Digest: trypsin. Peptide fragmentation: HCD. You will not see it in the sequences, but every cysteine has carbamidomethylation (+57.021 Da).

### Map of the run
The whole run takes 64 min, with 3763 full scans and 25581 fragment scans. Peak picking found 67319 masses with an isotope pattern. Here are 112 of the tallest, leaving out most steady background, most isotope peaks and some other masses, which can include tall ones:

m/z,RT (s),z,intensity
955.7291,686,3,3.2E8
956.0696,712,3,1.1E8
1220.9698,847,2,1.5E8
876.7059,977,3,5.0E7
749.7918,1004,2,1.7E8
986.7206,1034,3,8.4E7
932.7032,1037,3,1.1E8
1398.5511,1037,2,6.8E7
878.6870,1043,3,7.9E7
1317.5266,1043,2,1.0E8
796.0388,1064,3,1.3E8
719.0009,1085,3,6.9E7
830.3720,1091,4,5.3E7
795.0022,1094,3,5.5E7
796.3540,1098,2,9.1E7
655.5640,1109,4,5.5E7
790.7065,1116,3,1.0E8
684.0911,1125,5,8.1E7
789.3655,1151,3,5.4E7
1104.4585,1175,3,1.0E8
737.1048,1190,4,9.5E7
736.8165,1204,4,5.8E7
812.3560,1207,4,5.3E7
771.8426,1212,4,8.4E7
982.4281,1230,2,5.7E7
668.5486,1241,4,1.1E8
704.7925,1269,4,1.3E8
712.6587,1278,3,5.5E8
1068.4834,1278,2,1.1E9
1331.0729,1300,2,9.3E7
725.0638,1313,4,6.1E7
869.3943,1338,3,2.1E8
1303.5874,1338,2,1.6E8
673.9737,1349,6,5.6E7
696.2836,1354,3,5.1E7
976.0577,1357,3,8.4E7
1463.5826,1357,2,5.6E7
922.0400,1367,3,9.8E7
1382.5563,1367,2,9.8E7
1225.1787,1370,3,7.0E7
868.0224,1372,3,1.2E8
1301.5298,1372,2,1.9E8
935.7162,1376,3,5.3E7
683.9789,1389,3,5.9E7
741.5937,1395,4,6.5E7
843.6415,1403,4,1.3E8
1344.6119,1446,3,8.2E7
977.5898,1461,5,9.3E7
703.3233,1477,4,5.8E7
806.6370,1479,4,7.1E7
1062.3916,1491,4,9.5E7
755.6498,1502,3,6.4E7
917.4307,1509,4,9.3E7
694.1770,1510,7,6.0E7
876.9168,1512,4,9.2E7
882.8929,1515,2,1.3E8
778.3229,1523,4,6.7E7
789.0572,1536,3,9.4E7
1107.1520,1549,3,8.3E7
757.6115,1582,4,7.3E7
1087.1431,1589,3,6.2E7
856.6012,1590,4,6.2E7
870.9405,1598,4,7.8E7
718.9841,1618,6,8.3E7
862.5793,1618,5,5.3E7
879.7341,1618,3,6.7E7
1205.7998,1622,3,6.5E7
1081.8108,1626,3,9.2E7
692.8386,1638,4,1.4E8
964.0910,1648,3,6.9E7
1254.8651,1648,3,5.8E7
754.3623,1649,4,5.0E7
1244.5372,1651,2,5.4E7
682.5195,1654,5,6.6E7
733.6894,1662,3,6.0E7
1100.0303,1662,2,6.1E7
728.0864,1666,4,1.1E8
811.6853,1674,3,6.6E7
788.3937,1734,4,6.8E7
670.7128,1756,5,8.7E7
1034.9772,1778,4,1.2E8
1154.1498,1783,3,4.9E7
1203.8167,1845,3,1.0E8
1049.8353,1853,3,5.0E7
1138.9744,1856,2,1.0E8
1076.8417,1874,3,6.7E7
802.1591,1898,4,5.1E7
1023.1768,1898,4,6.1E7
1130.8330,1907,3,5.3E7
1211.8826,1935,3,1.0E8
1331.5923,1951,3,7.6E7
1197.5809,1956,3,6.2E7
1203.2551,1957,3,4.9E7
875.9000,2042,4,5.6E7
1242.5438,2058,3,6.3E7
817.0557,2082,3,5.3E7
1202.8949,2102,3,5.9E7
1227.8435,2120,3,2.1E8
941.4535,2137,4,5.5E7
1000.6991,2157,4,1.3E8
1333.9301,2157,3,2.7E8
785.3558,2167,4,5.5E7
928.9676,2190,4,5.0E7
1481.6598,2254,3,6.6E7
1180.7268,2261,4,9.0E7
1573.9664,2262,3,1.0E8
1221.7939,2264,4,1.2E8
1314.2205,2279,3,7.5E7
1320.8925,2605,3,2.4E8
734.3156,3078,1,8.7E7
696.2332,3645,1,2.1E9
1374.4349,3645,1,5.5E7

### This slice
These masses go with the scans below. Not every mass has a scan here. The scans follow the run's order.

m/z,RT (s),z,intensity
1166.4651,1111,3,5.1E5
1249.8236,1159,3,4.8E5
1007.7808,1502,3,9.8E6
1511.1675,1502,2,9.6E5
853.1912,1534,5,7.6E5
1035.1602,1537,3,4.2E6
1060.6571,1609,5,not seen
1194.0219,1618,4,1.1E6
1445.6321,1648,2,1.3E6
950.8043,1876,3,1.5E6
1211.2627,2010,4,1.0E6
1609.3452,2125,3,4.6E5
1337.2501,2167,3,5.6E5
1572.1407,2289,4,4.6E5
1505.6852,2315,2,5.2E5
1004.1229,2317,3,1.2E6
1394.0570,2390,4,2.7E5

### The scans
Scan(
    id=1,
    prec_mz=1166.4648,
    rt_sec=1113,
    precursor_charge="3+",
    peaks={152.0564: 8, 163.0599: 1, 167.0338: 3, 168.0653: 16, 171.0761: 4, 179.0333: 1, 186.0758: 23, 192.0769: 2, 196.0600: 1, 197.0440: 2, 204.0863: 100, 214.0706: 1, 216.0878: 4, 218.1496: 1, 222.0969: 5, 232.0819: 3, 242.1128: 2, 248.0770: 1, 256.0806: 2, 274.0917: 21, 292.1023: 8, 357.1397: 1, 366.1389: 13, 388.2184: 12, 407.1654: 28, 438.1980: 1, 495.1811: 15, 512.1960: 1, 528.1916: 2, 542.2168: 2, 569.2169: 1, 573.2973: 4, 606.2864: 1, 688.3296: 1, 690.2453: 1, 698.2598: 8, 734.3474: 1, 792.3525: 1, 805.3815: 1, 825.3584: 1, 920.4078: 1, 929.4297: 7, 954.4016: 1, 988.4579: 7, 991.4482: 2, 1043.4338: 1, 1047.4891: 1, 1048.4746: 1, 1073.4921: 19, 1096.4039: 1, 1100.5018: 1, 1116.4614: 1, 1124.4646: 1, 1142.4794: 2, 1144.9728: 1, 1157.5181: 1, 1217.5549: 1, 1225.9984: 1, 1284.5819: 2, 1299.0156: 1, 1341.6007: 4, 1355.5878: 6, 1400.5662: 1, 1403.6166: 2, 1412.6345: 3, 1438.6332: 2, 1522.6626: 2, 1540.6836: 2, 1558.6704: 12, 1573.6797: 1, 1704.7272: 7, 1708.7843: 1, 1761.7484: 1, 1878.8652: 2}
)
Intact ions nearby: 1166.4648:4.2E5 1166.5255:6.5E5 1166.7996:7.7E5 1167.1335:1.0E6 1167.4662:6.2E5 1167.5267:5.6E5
Possible peptides:
  N(+2141.79)VTSESTCCVAK (very likely)
Fragment assignments: 168.0653 (HexNAc-2H2O), 186.0758 (HexNAc-H2O), 204.0863 (HexNAc), 218.1496 (y2), 274.0917 (NeuAc-H2O), 292.1023 (NeuAc), 366.1389 (HexHexNAc), 512.1960 (HexHexNAcFuc), 528.1916 (Hex2HexNAc), 825.3584 (y7), 954.4016 (y8), 1043.4338 (Y4(2+)), 1124.4646 (y10-H2O), 1142.4794 (y10), 1355.5878 (Y0), 1558.6704 (Y1), 1704.7272 (Y1+Fuc), 1761.7484 (Y2)

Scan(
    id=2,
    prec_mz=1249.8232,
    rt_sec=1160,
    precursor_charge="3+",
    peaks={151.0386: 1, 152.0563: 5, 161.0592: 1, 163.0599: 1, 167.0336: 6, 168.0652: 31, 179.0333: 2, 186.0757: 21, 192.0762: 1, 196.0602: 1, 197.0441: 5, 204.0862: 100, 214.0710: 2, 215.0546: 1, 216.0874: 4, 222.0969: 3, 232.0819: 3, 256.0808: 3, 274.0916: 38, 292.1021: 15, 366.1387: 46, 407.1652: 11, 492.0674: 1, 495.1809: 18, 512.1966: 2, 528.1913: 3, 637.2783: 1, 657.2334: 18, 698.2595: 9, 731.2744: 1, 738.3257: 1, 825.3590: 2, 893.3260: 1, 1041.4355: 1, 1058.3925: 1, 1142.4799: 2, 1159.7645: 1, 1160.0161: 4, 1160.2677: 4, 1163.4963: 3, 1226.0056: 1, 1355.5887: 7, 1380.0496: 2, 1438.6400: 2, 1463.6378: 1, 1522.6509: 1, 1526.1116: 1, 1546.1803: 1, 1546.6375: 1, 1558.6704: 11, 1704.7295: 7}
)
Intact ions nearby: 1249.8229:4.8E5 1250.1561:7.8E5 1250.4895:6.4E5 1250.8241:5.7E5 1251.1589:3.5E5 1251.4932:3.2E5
Possible peptides:
  N(+2391.86)VTSESTCCVAK (very likely)
Fragment assignments: 168.0652 (HexNAc-2H2O), 186.0757 (HexNAc-H2O), 204.0862 (HexNAc), 274.0916 (NeuAc-H2O), 292.1021 (NeuAc), 366.1387 (HexHexNAc), 512.1966 (HexHexNAcFuc), 528.1913 (Hex2HexNAc), 637.2783 (y5), 657.2334 (HexHexNAcNeuAc), 738.3257 (y6), 825.3590 (y7), 1041.4355 (y9), 1142.4799 (y10), 1355.5887 (Y0), 1558.6704 (Y1), 1704.7295 (Y1+Fuc)

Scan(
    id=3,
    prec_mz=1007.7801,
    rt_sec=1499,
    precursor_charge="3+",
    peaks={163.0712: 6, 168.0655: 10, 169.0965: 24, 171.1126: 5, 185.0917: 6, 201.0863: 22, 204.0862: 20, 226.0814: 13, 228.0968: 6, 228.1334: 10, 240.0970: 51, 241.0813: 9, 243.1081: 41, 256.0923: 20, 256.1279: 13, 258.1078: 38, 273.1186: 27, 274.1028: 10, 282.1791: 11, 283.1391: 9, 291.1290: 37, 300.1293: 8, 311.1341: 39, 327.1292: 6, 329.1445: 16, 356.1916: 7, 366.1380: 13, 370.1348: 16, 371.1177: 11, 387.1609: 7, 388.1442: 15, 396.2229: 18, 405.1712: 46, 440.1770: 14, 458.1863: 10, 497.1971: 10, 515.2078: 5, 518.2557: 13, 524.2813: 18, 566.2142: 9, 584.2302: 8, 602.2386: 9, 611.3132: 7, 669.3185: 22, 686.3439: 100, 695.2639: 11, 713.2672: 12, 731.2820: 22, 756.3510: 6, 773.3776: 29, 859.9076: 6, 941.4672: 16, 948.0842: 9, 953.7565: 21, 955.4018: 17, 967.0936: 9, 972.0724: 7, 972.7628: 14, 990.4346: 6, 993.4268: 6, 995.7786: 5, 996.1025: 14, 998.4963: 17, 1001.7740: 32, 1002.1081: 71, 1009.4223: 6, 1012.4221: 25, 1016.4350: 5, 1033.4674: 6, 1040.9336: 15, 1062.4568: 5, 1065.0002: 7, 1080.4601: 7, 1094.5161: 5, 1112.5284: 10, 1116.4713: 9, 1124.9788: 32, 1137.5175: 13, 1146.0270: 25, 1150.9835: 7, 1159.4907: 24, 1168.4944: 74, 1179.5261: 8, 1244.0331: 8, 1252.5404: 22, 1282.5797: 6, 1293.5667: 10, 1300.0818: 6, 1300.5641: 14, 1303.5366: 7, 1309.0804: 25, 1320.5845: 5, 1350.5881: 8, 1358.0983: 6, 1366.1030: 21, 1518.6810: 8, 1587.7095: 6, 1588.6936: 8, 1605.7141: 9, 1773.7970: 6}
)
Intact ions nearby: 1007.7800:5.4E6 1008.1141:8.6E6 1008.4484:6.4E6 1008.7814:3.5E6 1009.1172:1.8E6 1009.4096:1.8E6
Possible peptides:
  EQAEGSEPTSGTEGPEHSVNGPASPALNQGS (near certain)
Fragment assignments: 163.0712 (y2), 169.0965 (internal PA), 185.0917 (internal SP), 201.0863 (internal AE), 228.1334 (internal LN), 240.0970 (b2-H2O), 241.0813 (b2-NH3), 243.1081 (internal NQ), 256.1279 (internal PAS), 258.1078 (b2), 273.1186 (y3-H2O), 274.1028 (y3-NH3), 282.1791 (internal PAL), 291.1290 (y3), 300.1293 (internal NQG), 311.1341 (b3-H2O), 329.1445 (b3), 356.1916 (internal LNQ), 387.1609 (y4-H2O), 388.1442 (y4-NH3), 396.2229 (internal PALN), 405.1712 (y4), 440.1770 (b4-H2O), 458.1863 (b4), 497.1971 (b5-H2O), 515.2078 (b5), 518.2557 (y5), 524.2813 (internal PALNQ), 584.2302 (b6-H2O), 602.2386 (b6), 669.3185 (y7-NH3), 686.3439 (y7), 713.2672 (b7-H2O), 731.2820 (b7), 756.3510 (y8-NH3), 773.3776 (y8), 859.9076 (y18(2+)), 941.4672 (y10), 955.4018 (b19(2+)), 998.4963 (y11), 1001.7740 (prec-H2O(3+)), 1002.1081 (prec-NH3(3+)), 1012.4221 (b20(2+)), 1040.9336 (b21(2+)), 1080.4601 (b22-H2O(2+)), 1094.5161 (y12-H2O), 1112.5284 (y12), 1116.4713 (b23-NH3(2+)), 1124.9788 (b23(2+)), 1137.5175 (y24-NH3(2+)), 1146.0270 (y24(2+)), 1159.4907 (b24-H2O(2+)), 1168.4944 (b24(2+)), 1244.0331 (b26-NH3(2+)), 1252.5404 (b26(2+)), 1282.5797 (y27(2+)), 1300.0818 (b27-H2O(2+)), 1300.5641 (b27-NH3(2+)), 1309.0804 (b27(2+)), 1366.1030 (b28(2+))

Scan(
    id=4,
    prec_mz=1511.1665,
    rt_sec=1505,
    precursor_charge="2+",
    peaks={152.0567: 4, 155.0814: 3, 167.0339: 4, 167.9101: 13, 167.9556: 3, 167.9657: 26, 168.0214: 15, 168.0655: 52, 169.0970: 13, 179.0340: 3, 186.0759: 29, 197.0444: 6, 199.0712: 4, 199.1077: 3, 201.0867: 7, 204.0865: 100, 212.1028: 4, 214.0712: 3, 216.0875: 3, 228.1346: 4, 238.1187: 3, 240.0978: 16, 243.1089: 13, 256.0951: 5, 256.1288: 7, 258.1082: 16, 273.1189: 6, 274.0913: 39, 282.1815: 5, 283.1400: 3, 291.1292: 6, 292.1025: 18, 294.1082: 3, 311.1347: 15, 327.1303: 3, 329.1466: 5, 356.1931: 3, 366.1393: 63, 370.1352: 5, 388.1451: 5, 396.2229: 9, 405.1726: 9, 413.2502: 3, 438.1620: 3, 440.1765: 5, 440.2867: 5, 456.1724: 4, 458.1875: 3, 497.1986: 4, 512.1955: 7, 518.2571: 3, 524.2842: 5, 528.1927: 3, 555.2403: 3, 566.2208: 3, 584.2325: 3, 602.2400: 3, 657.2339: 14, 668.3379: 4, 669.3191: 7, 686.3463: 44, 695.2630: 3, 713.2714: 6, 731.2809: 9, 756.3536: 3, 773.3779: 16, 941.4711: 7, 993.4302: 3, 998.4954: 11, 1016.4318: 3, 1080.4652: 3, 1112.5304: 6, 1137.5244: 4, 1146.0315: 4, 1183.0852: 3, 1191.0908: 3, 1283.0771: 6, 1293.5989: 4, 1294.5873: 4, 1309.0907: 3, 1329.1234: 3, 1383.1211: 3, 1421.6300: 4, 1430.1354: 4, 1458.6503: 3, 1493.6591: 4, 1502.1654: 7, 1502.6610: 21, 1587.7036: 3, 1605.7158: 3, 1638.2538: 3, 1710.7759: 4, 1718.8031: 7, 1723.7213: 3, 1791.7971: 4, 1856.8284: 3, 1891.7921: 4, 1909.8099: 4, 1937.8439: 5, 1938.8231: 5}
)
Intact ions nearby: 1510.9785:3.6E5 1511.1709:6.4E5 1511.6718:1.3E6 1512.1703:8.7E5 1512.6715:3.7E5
Same neutral mass as scan 3, at another charge and at about the same time. Shared peaks include that scan's y4, y5, y7, y8, y10, y11, y12 and y24(2+).
Possible peptides:
  EQAEGSEPTSGTEGPEHSVNGPASPALNQGS (near certain)
Fragment assignments: 238.1187 (internal PAS-H2O), 240.0978 (b2-H2O), 256.1288 (internal PAS), 258.1082 (b2), 273.1189 (y3-H2O), 282.1815 (internal PAL), 291.1292 (y3), 311.1347 (b3-H2O), 329.1466 (b3), 356.1931 (internal LNQ), 388.1451 (y4-NH3), 396.2229 (internal PALN), 405.1726 (y4), 440.1765 (b4-H2O), 458.1875 (b4), 497.1986 (b5-H2O), 518.2571 (y5), 524.2842 (internal PALNQ), 584.2325 (b6-H2O), 602.2400 (b6), 668.3379 (y7-H2O), 669.3191 (y7-NH3), 686.3463 (y7), 713.2714 (b7-H2O), 731.2809 (b7), 756.3536 (y8-NH3), 773.3779 (y8), 941.4711 (y10), 998.4954 (y11), 1080.4652 (b22-H2O(2+)), 1112.5304 (y12), 1137.5244 (y24-NH3(2+)), 1146.0315 (y24(2+)), 1309.0907 (b27(2+)), 1421.6300 (b29-NH3(2+)), 1430.1354 (b29(2+)), 1458.6503 (b30(2+)), 1502.1654 (prec-H2O(2+)), 1502.6610 (prec-NH3(2+)), 1718.8031 (y18), 1723.7213 (b17), 1891.7921 (b19-H2O), 1909.8099 (b19)

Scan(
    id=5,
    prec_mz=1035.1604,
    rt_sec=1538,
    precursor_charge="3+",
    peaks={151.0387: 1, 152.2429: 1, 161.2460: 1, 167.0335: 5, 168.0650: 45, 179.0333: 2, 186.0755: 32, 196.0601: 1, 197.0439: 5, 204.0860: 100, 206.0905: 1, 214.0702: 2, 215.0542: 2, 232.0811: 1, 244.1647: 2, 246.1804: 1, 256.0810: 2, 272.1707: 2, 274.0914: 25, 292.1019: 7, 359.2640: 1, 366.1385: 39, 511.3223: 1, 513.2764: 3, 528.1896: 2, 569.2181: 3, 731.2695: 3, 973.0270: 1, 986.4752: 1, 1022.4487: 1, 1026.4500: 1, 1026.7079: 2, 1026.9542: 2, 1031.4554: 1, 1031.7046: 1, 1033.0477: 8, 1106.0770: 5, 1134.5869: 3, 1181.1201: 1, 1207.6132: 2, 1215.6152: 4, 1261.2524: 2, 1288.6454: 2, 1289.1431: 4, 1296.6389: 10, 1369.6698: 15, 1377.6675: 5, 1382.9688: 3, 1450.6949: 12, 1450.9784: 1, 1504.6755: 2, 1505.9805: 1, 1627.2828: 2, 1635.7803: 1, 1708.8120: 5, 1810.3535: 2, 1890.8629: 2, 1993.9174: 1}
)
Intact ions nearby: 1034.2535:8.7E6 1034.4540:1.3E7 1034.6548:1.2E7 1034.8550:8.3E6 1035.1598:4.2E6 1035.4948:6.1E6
Possible peptides: none found

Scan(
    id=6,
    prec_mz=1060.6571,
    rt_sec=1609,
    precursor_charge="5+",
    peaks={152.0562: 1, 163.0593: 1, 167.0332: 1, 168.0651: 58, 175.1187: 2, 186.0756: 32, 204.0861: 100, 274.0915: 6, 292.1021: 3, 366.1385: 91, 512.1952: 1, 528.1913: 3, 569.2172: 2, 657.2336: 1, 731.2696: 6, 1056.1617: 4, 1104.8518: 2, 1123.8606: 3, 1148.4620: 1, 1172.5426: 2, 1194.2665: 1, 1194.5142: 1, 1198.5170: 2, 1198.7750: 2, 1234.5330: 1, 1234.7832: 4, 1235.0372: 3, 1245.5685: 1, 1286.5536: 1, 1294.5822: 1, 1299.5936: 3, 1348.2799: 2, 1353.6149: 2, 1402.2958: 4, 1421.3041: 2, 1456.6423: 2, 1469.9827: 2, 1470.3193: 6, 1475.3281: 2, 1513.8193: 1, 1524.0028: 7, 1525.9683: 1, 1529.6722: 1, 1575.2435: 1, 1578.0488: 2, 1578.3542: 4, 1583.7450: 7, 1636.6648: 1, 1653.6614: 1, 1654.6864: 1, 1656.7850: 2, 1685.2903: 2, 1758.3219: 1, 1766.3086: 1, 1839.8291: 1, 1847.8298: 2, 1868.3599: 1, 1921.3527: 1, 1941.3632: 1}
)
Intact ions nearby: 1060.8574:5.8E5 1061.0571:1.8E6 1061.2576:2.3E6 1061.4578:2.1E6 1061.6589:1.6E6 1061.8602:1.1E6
Possible peptides: no reliable match

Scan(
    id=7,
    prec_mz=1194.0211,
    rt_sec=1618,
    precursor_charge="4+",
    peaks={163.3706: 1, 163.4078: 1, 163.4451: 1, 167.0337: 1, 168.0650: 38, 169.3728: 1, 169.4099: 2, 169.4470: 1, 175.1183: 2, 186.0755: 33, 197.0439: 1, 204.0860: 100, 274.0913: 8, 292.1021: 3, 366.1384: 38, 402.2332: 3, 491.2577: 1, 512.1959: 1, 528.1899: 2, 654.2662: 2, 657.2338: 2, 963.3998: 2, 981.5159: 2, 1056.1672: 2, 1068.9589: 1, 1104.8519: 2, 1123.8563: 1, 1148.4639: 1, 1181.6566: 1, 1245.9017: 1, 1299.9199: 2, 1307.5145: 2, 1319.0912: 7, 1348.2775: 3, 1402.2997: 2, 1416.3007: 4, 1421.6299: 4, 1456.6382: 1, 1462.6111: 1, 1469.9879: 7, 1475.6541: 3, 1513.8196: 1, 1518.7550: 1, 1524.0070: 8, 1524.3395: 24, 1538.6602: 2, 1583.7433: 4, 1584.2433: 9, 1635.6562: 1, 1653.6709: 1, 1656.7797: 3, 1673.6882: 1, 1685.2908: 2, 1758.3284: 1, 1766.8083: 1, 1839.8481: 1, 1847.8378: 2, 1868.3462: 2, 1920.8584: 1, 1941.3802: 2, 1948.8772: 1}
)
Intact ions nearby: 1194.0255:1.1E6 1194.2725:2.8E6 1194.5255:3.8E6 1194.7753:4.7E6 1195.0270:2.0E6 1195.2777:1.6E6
Possible peptides: no peptide assigned

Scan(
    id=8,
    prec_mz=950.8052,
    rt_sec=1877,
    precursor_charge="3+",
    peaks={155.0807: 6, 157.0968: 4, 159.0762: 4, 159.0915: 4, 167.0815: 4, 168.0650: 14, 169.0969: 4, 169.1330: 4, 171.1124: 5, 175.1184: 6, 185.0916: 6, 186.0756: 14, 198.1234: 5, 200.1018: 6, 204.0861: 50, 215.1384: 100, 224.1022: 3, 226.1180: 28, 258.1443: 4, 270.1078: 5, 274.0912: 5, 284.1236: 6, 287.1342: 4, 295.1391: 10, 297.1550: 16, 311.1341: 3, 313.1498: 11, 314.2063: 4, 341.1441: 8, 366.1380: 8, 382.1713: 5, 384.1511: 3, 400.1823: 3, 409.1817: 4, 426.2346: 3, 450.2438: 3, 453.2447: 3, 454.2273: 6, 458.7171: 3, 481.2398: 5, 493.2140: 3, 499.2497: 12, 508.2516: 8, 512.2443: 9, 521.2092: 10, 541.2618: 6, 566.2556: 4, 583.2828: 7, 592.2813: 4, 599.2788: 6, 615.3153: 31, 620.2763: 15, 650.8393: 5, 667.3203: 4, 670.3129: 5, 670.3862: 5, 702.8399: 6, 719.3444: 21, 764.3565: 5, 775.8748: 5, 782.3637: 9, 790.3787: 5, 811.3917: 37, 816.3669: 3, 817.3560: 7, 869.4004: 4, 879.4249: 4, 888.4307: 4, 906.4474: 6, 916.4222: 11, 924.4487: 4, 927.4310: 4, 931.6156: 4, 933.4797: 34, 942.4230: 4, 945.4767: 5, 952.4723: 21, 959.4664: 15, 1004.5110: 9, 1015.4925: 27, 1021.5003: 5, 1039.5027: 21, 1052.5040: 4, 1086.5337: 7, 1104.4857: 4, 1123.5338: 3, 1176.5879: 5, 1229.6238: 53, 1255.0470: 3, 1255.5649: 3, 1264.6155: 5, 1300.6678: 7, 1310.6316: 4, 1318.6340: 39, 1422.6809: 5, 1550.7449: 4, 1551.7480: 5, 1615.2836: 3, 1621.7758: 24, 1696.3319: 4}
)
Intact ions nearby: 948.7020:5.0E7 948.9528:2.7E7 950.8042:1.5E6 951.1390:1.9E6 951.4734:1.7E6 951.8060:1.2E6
Possible peptides:
  VASGPSPGEGISPQSAQAPQAPGDNHVVPV (very likely)
Fragment assignments: 155.0807 (internal GP), 157.0968 (internal PS-CO), 159.0762 (internal AS), 167.0815 (internal PS-H2O), 169.0969 (internal AP), 171.1124 (b2), 185.0916 (internal PS), 198.1234 (internal PQ-CO), 200.1018 (internal AQ), 215.1384 (y2), 226.1180 (internal PQ), 258.1443 (b3), 270.1078 (internal PGD), 284.1236 (internal PGE), 287.1342 (internal QSA), 295.1391 (internal SPQ-H2O), 297.1550 (b4-H2O), 313.1498 (internal SPQ), 314.2063 (y3), 341.1441 (internal PGEG), 384.1511 (internal PGDN), 400.1823 (internal SPQS), 426.2346 (internal ISPQ), 450.2438 (internal NHVV), 454.2273 (internal PGEGI), 481.2398 (b6-H2O), 499.2497 (b6), 512.2443 (internal PQSAQ), 521.2092 (internal PGDNH), 541.2618 (internal PGEGIS), 566.2556 (internal PQAPGD), 583.2828 (internal PQSAQA), 615.3153 (y12(2+)), 620.2763 (internal PGDNHV), 650.8393 (y13(2+)), 764.3565 (b9-H2O), 782.3637 (b9), 906.4474 (y18(2+)), 933.4797 (y9), 952.4723 (b11), 1004.5110 (y10), 1021.5003 (b12-H2O), 1039.5027 (b12), 1176.5879 (y24(2+)), 1229.6238 (y12), 1264.6155 (b14), 1300.6678 (y13), 1318.6340 (b28(2+)), 1422.6809 (b16), 1550.7449 (b17), 1551.7480 (b17 M+1), 1621.7758 (b18)

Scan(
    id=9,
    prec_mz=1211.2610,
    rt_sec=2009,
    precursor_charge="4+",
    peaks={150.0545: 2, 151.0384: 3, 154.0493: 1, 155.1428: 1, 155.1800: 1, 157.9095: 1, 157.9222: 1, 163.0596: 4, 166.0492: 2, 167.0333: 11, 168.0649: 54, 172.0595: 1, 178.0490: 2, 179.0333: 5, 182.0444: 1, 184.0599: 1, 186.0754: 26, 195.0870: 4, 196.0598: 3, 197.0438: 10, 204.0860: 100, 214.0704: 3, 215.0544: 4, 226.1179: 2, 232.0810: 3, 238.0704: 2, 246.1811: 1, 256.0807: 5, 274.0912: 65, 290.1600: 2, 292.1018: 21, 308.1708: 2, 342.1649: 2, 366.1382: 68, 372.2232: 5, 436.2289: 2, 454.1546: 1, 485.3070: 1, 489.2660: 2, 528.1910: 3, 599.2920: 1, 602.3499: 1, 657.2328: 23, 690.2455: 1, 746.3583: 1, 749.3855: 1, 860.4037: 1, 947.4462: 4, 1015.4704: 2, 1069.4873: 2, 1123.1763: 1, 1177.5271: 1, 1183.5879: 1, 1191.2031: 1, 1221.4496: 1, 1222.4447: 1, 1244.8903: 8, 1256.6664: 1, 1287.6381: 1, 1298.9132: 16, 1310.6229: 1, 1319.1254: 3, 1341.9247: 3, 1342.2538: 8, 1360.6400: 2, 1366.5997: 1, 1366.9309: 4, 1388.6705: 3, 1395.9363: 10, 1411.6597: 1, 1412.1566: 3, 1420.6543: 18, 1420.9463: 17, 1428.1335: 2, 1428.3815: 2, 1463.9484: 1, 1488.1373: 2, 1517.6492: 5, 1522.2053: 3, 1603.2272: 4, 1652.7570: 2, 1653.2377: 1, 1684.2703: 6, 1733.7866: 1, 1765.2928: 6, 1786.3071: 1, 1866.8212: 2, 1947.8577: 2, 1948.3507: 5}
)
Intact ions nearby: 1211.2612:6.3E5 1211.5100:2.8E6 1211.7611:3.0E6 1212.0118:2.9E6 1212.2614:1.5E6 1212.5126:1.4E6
Possible peptides:
  HGIQYFNN(+2204.77)NTQHSSLFM(+15.99)LNEVK (very likely)
Fragment assignments: 168.0649 (HexNAc-2H2O), 186.0754 (HexNAc-H2O), 195.0870 (b2), 204.0860 (HexNAc), 246.1811 (y2), 274.0912 (NeuAc-H2O), 290.1600 (b3-H2O), 292.1018 (NeuAc), 308.1708 (b3), 366.1382 (HexHexNAc), 436.2289 (b4), 489.2660 (y4), 528.1910 (Hex2HexNAc), 599.2920 (b5), 602.3499 (y5), 657.2328 (HexHexNAcNeuAc), 746.3583 (b6), 749.3855 (y6), 860.4037 (b7), 947.4462 (Y1(3+)), 1123.1763 (Y4(3+)), 1256.6664 (y11-CH4SO), 1319.1254 (Y0(2+)), 1420.6543 (Y1(2+)), 1522.2053 (Y2(2+)), 1603.2272 (Y3(2+)), 1684.2703 (Y4(2+)), 1765.2928 (Y5(2+))

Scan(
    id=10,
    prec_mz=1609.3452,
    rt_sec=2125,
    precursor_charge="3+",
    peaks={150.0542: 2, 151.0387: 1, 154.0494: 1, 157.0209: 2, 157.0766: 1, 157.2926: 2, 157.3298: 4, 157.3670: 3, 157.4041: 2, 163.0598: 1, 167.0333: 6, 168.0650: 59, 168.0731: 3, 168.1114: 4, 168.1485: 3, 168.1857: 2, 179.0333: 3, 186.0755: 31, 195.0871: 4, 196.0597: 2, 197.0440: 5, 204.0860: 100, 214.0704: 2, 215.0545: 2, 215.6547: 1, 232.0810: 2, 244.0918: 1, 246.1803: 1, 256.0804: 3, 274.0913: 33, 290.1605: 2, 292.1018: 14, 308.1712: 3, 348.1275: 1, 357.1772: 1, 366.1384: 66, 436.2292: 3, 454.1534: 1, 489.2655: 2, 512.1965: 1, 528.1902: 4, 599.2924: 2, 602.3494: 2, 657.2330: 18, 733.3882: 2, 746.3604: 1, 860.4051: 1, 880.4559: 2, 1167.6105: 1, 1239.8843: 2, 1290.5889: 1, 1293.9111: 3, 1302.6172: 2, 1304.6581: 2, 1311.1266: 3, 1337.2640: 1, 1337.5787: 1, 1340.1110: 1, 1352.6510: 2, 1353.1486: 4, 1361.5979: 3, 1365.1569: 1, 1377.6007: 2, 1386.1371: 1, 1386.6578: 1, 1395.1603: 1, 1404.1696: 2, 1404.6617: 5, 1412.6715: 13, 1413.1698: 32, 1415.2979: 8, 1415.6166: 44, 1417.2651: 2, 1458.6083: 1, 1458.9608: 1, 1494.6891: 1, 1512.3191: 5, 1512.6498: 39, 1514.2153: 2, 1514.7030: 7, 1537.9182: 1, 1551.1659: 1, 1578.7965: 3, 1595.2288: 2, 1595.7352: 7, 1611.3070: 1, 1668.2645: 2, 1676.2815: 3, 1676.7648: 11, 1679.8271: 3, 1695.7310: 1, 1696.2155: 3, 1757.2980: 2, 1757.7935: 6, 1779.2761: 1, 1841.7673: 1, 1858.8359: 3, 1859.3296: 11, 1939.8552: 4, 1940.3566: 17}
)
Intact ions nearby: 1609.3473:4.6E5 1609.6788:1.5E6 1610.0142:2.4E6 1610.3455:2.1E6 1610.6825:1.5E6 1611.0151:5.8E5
Possible peptides:
  HGIQYFNNNTQHSSLFMLNEVK, glycosylated (about 2205 Da of glycan, composition uncertain) (very likely)
Fragment assignments: 168.0650 (HexNAc-2H2O), 186.0755 (HexNAc-H2O), 195.0871 (b2), 204.0860 (HexNAc), 244.0918 (internal NE), 246.1803 (y2), 274.0913 (NeuAc-H2O), 290.1605 (b3-H2O), 292.1018 (NeuAc), 308.1712 (b3), 357.1772 (internal LNE), 366.1384 (HexHexNAc), 436.2292 (b4), 489.2655 (y4), 528.1902 (Hex2HexNAc), 599.2924 (b5), 602.3494 (y5), 657.2330 (HexHexNAcNeuAc), 733.3882 (y6), 746.3604 (b6), 860.4051 (b7), 880.4559 (y7), 1167.6105 (y10), 1304.6581 (y11), 1311.1266 (Y0(2+)), 1412.6715 (Y1(2+)), 1413.1698 (Y1(2+) M+1), 1514.2153 (Y2(2+)), 1595.2288 (Y3(2+)), 1595.7352 (Y3(2+) M+1), 1757.2980 (Y5(2+)), 1757.7935 (Y5(2+) M+1)

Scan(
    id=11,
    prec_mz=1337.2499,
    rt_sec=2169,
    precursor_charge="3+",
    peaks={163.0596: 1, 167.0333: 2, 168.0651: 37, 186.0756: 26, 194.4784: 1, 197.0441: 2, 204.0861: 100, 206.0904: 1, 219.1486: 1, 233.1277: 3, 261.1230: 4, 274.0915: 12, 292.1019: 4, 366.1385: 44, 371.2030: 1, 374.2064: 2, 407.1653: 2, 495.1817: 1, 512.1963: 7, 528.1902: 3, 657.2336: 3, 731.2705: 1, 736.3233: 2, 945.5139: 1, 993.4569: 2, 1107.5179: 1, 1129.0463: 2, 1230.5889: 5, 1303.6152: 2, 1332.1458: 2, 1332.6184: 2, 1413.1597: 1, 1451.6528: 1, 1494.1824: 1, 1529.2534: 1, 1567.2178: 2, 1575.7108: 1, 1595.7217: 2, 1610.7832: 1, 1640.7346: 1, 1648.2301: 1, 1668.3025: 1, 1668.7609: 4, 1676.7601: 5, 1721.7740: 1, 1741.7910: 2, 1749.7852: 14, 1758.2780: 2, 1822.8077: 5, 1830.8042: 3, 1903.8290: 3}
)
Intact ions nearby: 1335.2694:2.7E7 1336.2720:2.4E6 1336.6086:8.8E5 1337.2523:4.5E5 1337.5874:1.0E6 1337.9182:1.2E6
Possible peptides:
  VFPYISVMVNNGSLSYDHSK carrying about 1753 Da of N-glycan of unsettled composition (very likely)
Fragment assignments: 168.0651 (HexNAc-2H2O), 186.0756 (HexNAc-H2O), 204.0861 (HexNAc), 219.1486 (a2), 233.1277 (internal PY-CO), 261.1230 (internal PY), 366.1385 (HexHexNAc), 371.2030 (y3), 374.2064 (internal PYI), 512.1963 (HexHexNAcFuc), 528.1902 (Hex2HexNAc), 736.3233 (y6), 993.4569 (y9), 1129.0463 (Y0(2+)), 1230.5889 (Y1(2+)), 1413.1597 (Y3(2+)), 1451.6528 (y13), 1494.1824 (Y4(2+))

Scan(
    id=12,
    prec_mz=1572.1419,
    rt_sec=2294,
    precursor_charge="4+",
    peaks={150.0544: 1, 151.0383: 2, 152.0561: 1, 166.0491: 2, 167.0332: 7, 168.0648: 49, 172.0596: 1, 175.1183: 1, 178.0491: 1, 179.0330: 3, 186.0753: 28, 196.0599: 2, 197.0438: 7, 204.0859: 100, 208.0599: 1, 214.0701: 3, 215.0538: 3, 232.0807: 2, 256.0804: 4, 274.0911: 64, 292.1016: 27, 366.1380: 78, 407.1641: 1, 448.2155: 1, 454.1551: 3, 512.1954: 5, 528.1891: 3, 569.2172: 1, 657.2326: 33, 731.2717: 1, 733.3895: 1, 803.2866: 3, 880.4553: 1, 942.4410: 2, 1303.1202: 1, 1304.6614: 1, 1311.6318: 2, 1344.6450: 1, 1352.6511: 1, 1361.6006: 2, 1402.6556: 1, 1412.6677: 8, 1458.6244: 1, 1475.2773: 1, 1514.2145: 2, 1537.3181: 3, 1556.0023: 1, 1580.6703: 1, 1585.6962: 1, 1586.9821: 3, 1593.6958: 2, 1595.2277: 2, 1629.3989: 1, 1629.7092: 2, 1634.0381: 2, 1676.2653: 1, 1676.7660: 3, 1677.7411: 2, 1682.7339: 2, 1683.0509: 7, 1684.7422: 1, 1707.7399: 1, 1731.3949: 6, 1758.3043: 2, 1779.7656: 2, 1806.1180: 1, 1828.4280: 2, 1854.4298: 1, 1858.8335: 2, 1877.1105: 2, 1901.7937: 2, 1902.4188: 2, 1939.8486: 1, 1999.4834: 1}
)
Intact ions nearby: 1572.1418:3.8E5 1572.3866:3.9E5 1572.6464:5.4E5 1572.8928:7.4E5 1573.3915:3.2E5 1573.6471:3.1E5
Possible peptides: no reliable match

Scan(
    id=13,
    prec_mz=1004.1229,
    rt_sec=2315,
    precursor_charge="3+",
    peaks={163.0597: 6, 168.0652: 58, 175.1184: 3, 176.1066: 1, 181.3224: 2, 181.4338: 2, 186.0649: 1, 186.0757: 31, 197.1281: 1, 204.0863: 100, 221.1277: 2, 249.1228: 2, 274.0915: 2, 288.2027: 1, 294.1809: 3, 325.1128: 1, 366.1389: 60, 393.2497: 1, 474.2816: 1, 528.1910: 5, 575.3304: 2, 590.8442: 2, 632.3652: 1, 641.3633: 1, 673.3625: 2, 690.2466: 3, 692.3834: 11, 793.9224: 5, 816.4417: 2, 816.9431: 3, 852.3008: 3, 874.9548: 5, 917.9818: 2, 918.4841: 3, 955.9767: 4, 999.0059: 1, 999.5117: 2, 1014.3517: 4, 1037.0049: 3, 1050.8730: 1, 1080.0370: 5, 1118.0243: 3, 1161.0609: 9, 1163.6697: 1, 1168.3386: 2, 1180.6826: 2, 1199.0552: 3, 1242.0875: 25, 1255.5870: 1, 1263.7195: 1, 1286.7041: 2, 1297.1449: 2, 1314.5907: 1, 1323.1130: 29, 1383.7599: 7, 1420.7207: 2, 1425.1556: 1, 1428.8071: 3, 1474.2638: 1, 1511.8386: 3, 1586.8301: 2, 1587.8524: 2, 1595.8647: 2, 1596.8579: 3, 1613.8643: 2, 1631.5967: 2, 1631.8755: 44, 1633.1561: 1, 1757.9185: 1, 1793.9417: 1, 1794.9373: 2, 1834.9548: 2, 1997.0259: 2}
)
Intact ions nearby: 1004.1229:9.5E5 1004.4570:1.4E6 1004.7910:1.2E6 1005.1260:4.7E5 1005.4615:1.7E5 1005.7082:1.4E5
Possible peptides:
  FTPPVVN(+1581.56)VTWLR (very likely)
Fragment assignments: 168.0652 (HexNAc-2H2O), 175.1184 (y1), 186.0757 (HexNAc-H2O), 197.1281 (internal PV), 204.0863 (HexNAc), 221.1277 (a2), 249.1228 (b2), 288.2027 (y2), 294.1809 (internal PPV), 366.1389 (HexHexNAc), 393.2497 (internal PPVV), 474.2816 (y3), 528.1910 (Hex2HexNAc), 575.3304 (y4), 590.8442 (y10(2+)), 632.3652 (y11-H2O(2+)), 641.3633 (b6), 816.4417 (Y1(2+)), 816.9431 (Y1(2+) M+1), 917.9818 (Y2(2+)), 918.4841 (Y2(2+) M+1), 999.0059 (Y3(2+)), 999.5117 (Y3(2+) M+1), 1080.0370 (Y4(2+)), 1161.0609 (Y5(2+)), 1180.6826 (y10), 1263.7195 (y11-H2O), 1428.8071 (Y0), 1631.8755 (Y1), 1834.9548 (Y2)

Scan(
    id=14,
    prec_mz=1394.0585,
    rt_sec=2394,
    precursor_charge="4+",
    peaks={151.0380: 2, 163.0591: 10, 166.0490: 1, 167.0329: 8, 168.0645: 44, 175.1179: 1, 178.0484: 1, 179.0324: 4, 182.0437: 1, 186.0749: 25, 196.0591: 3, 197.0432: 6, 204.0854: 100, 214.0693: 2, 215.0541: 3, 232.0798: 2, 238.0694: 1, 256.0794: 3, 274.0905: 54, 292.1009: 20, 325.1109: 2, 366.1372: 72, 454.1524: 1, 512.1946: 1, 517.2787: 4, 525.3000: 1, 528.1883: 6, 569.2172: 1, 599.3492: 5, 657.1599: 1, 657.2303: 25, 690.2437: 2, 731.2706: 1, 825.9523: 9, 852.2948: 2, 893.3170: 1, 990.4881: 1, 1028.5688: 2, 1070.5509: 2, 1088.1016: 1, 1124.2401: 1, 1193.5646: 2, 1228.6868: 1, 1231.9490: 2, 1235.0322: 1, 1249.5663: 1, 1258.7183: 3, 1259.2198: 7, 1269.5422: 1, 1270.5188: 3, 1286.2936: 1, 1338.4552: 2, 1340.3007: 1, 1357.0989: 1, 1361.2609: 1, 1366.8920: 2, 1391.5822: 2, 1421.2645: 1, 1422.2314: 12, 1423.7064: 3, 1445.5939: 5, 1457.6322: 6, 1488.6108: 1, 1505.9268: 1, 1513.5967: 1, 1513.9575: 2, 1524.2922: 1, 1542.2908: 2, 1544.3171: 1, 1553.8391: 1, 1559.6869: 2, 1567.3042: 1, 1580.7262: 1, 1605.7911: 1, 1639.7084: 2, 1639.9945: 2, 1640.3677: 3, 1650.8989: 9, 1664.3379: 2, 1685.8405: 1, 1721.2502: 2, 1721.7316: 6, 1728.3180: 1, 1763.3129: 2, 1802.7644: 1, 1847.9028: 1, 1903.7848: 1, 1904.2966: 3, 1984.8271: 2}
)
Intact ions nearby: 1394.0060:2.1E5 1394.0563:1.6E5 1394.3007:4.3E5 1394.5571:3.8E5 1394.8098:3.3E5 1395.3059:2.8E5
Possible peptides: unknown

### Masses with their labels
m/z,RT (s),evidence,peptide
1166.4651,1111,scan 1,N(+2141.79)VTSESTCCVAK
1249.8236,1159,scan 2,N(+2391.86)VTSESTCCVAK
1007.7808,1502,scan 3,EQAEGSEPTSGTEGPEHSVNGPASPALNQGS
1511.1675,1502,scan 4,EQAEGSEPTSGTEGPEHSVNGPASPALNQGS
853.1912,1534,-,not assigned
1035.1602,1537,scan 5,not assigned
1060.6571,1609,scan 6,not assigned
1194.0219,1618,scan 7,not assigned
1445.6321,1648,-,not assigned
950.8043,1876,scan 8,VASGPSPGEGISPQSAQAPQAPGDNHVVPV
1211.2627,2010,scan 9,HGIQYFNN(+2204.77)NTQHSSLFM(+15.99)LNEVK
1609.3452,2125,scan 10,HGIQYFNNNTQHSSLFMLNEVK carrying about 2205 Da of N-glycan of unsettled composition
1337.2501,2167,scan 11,"VFPYISVMVNNGSLSYDHSK, glycosylated (about 1753 Da of glycan, composition uncertain)"
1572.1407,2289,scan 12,not assigned
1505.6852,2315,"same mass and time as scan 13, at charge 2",FTPPVVN(+1581.56)VTWLR
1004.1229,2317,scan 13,FTPPVVN(+1581.56)VTWLR
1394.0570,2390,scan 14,not assigned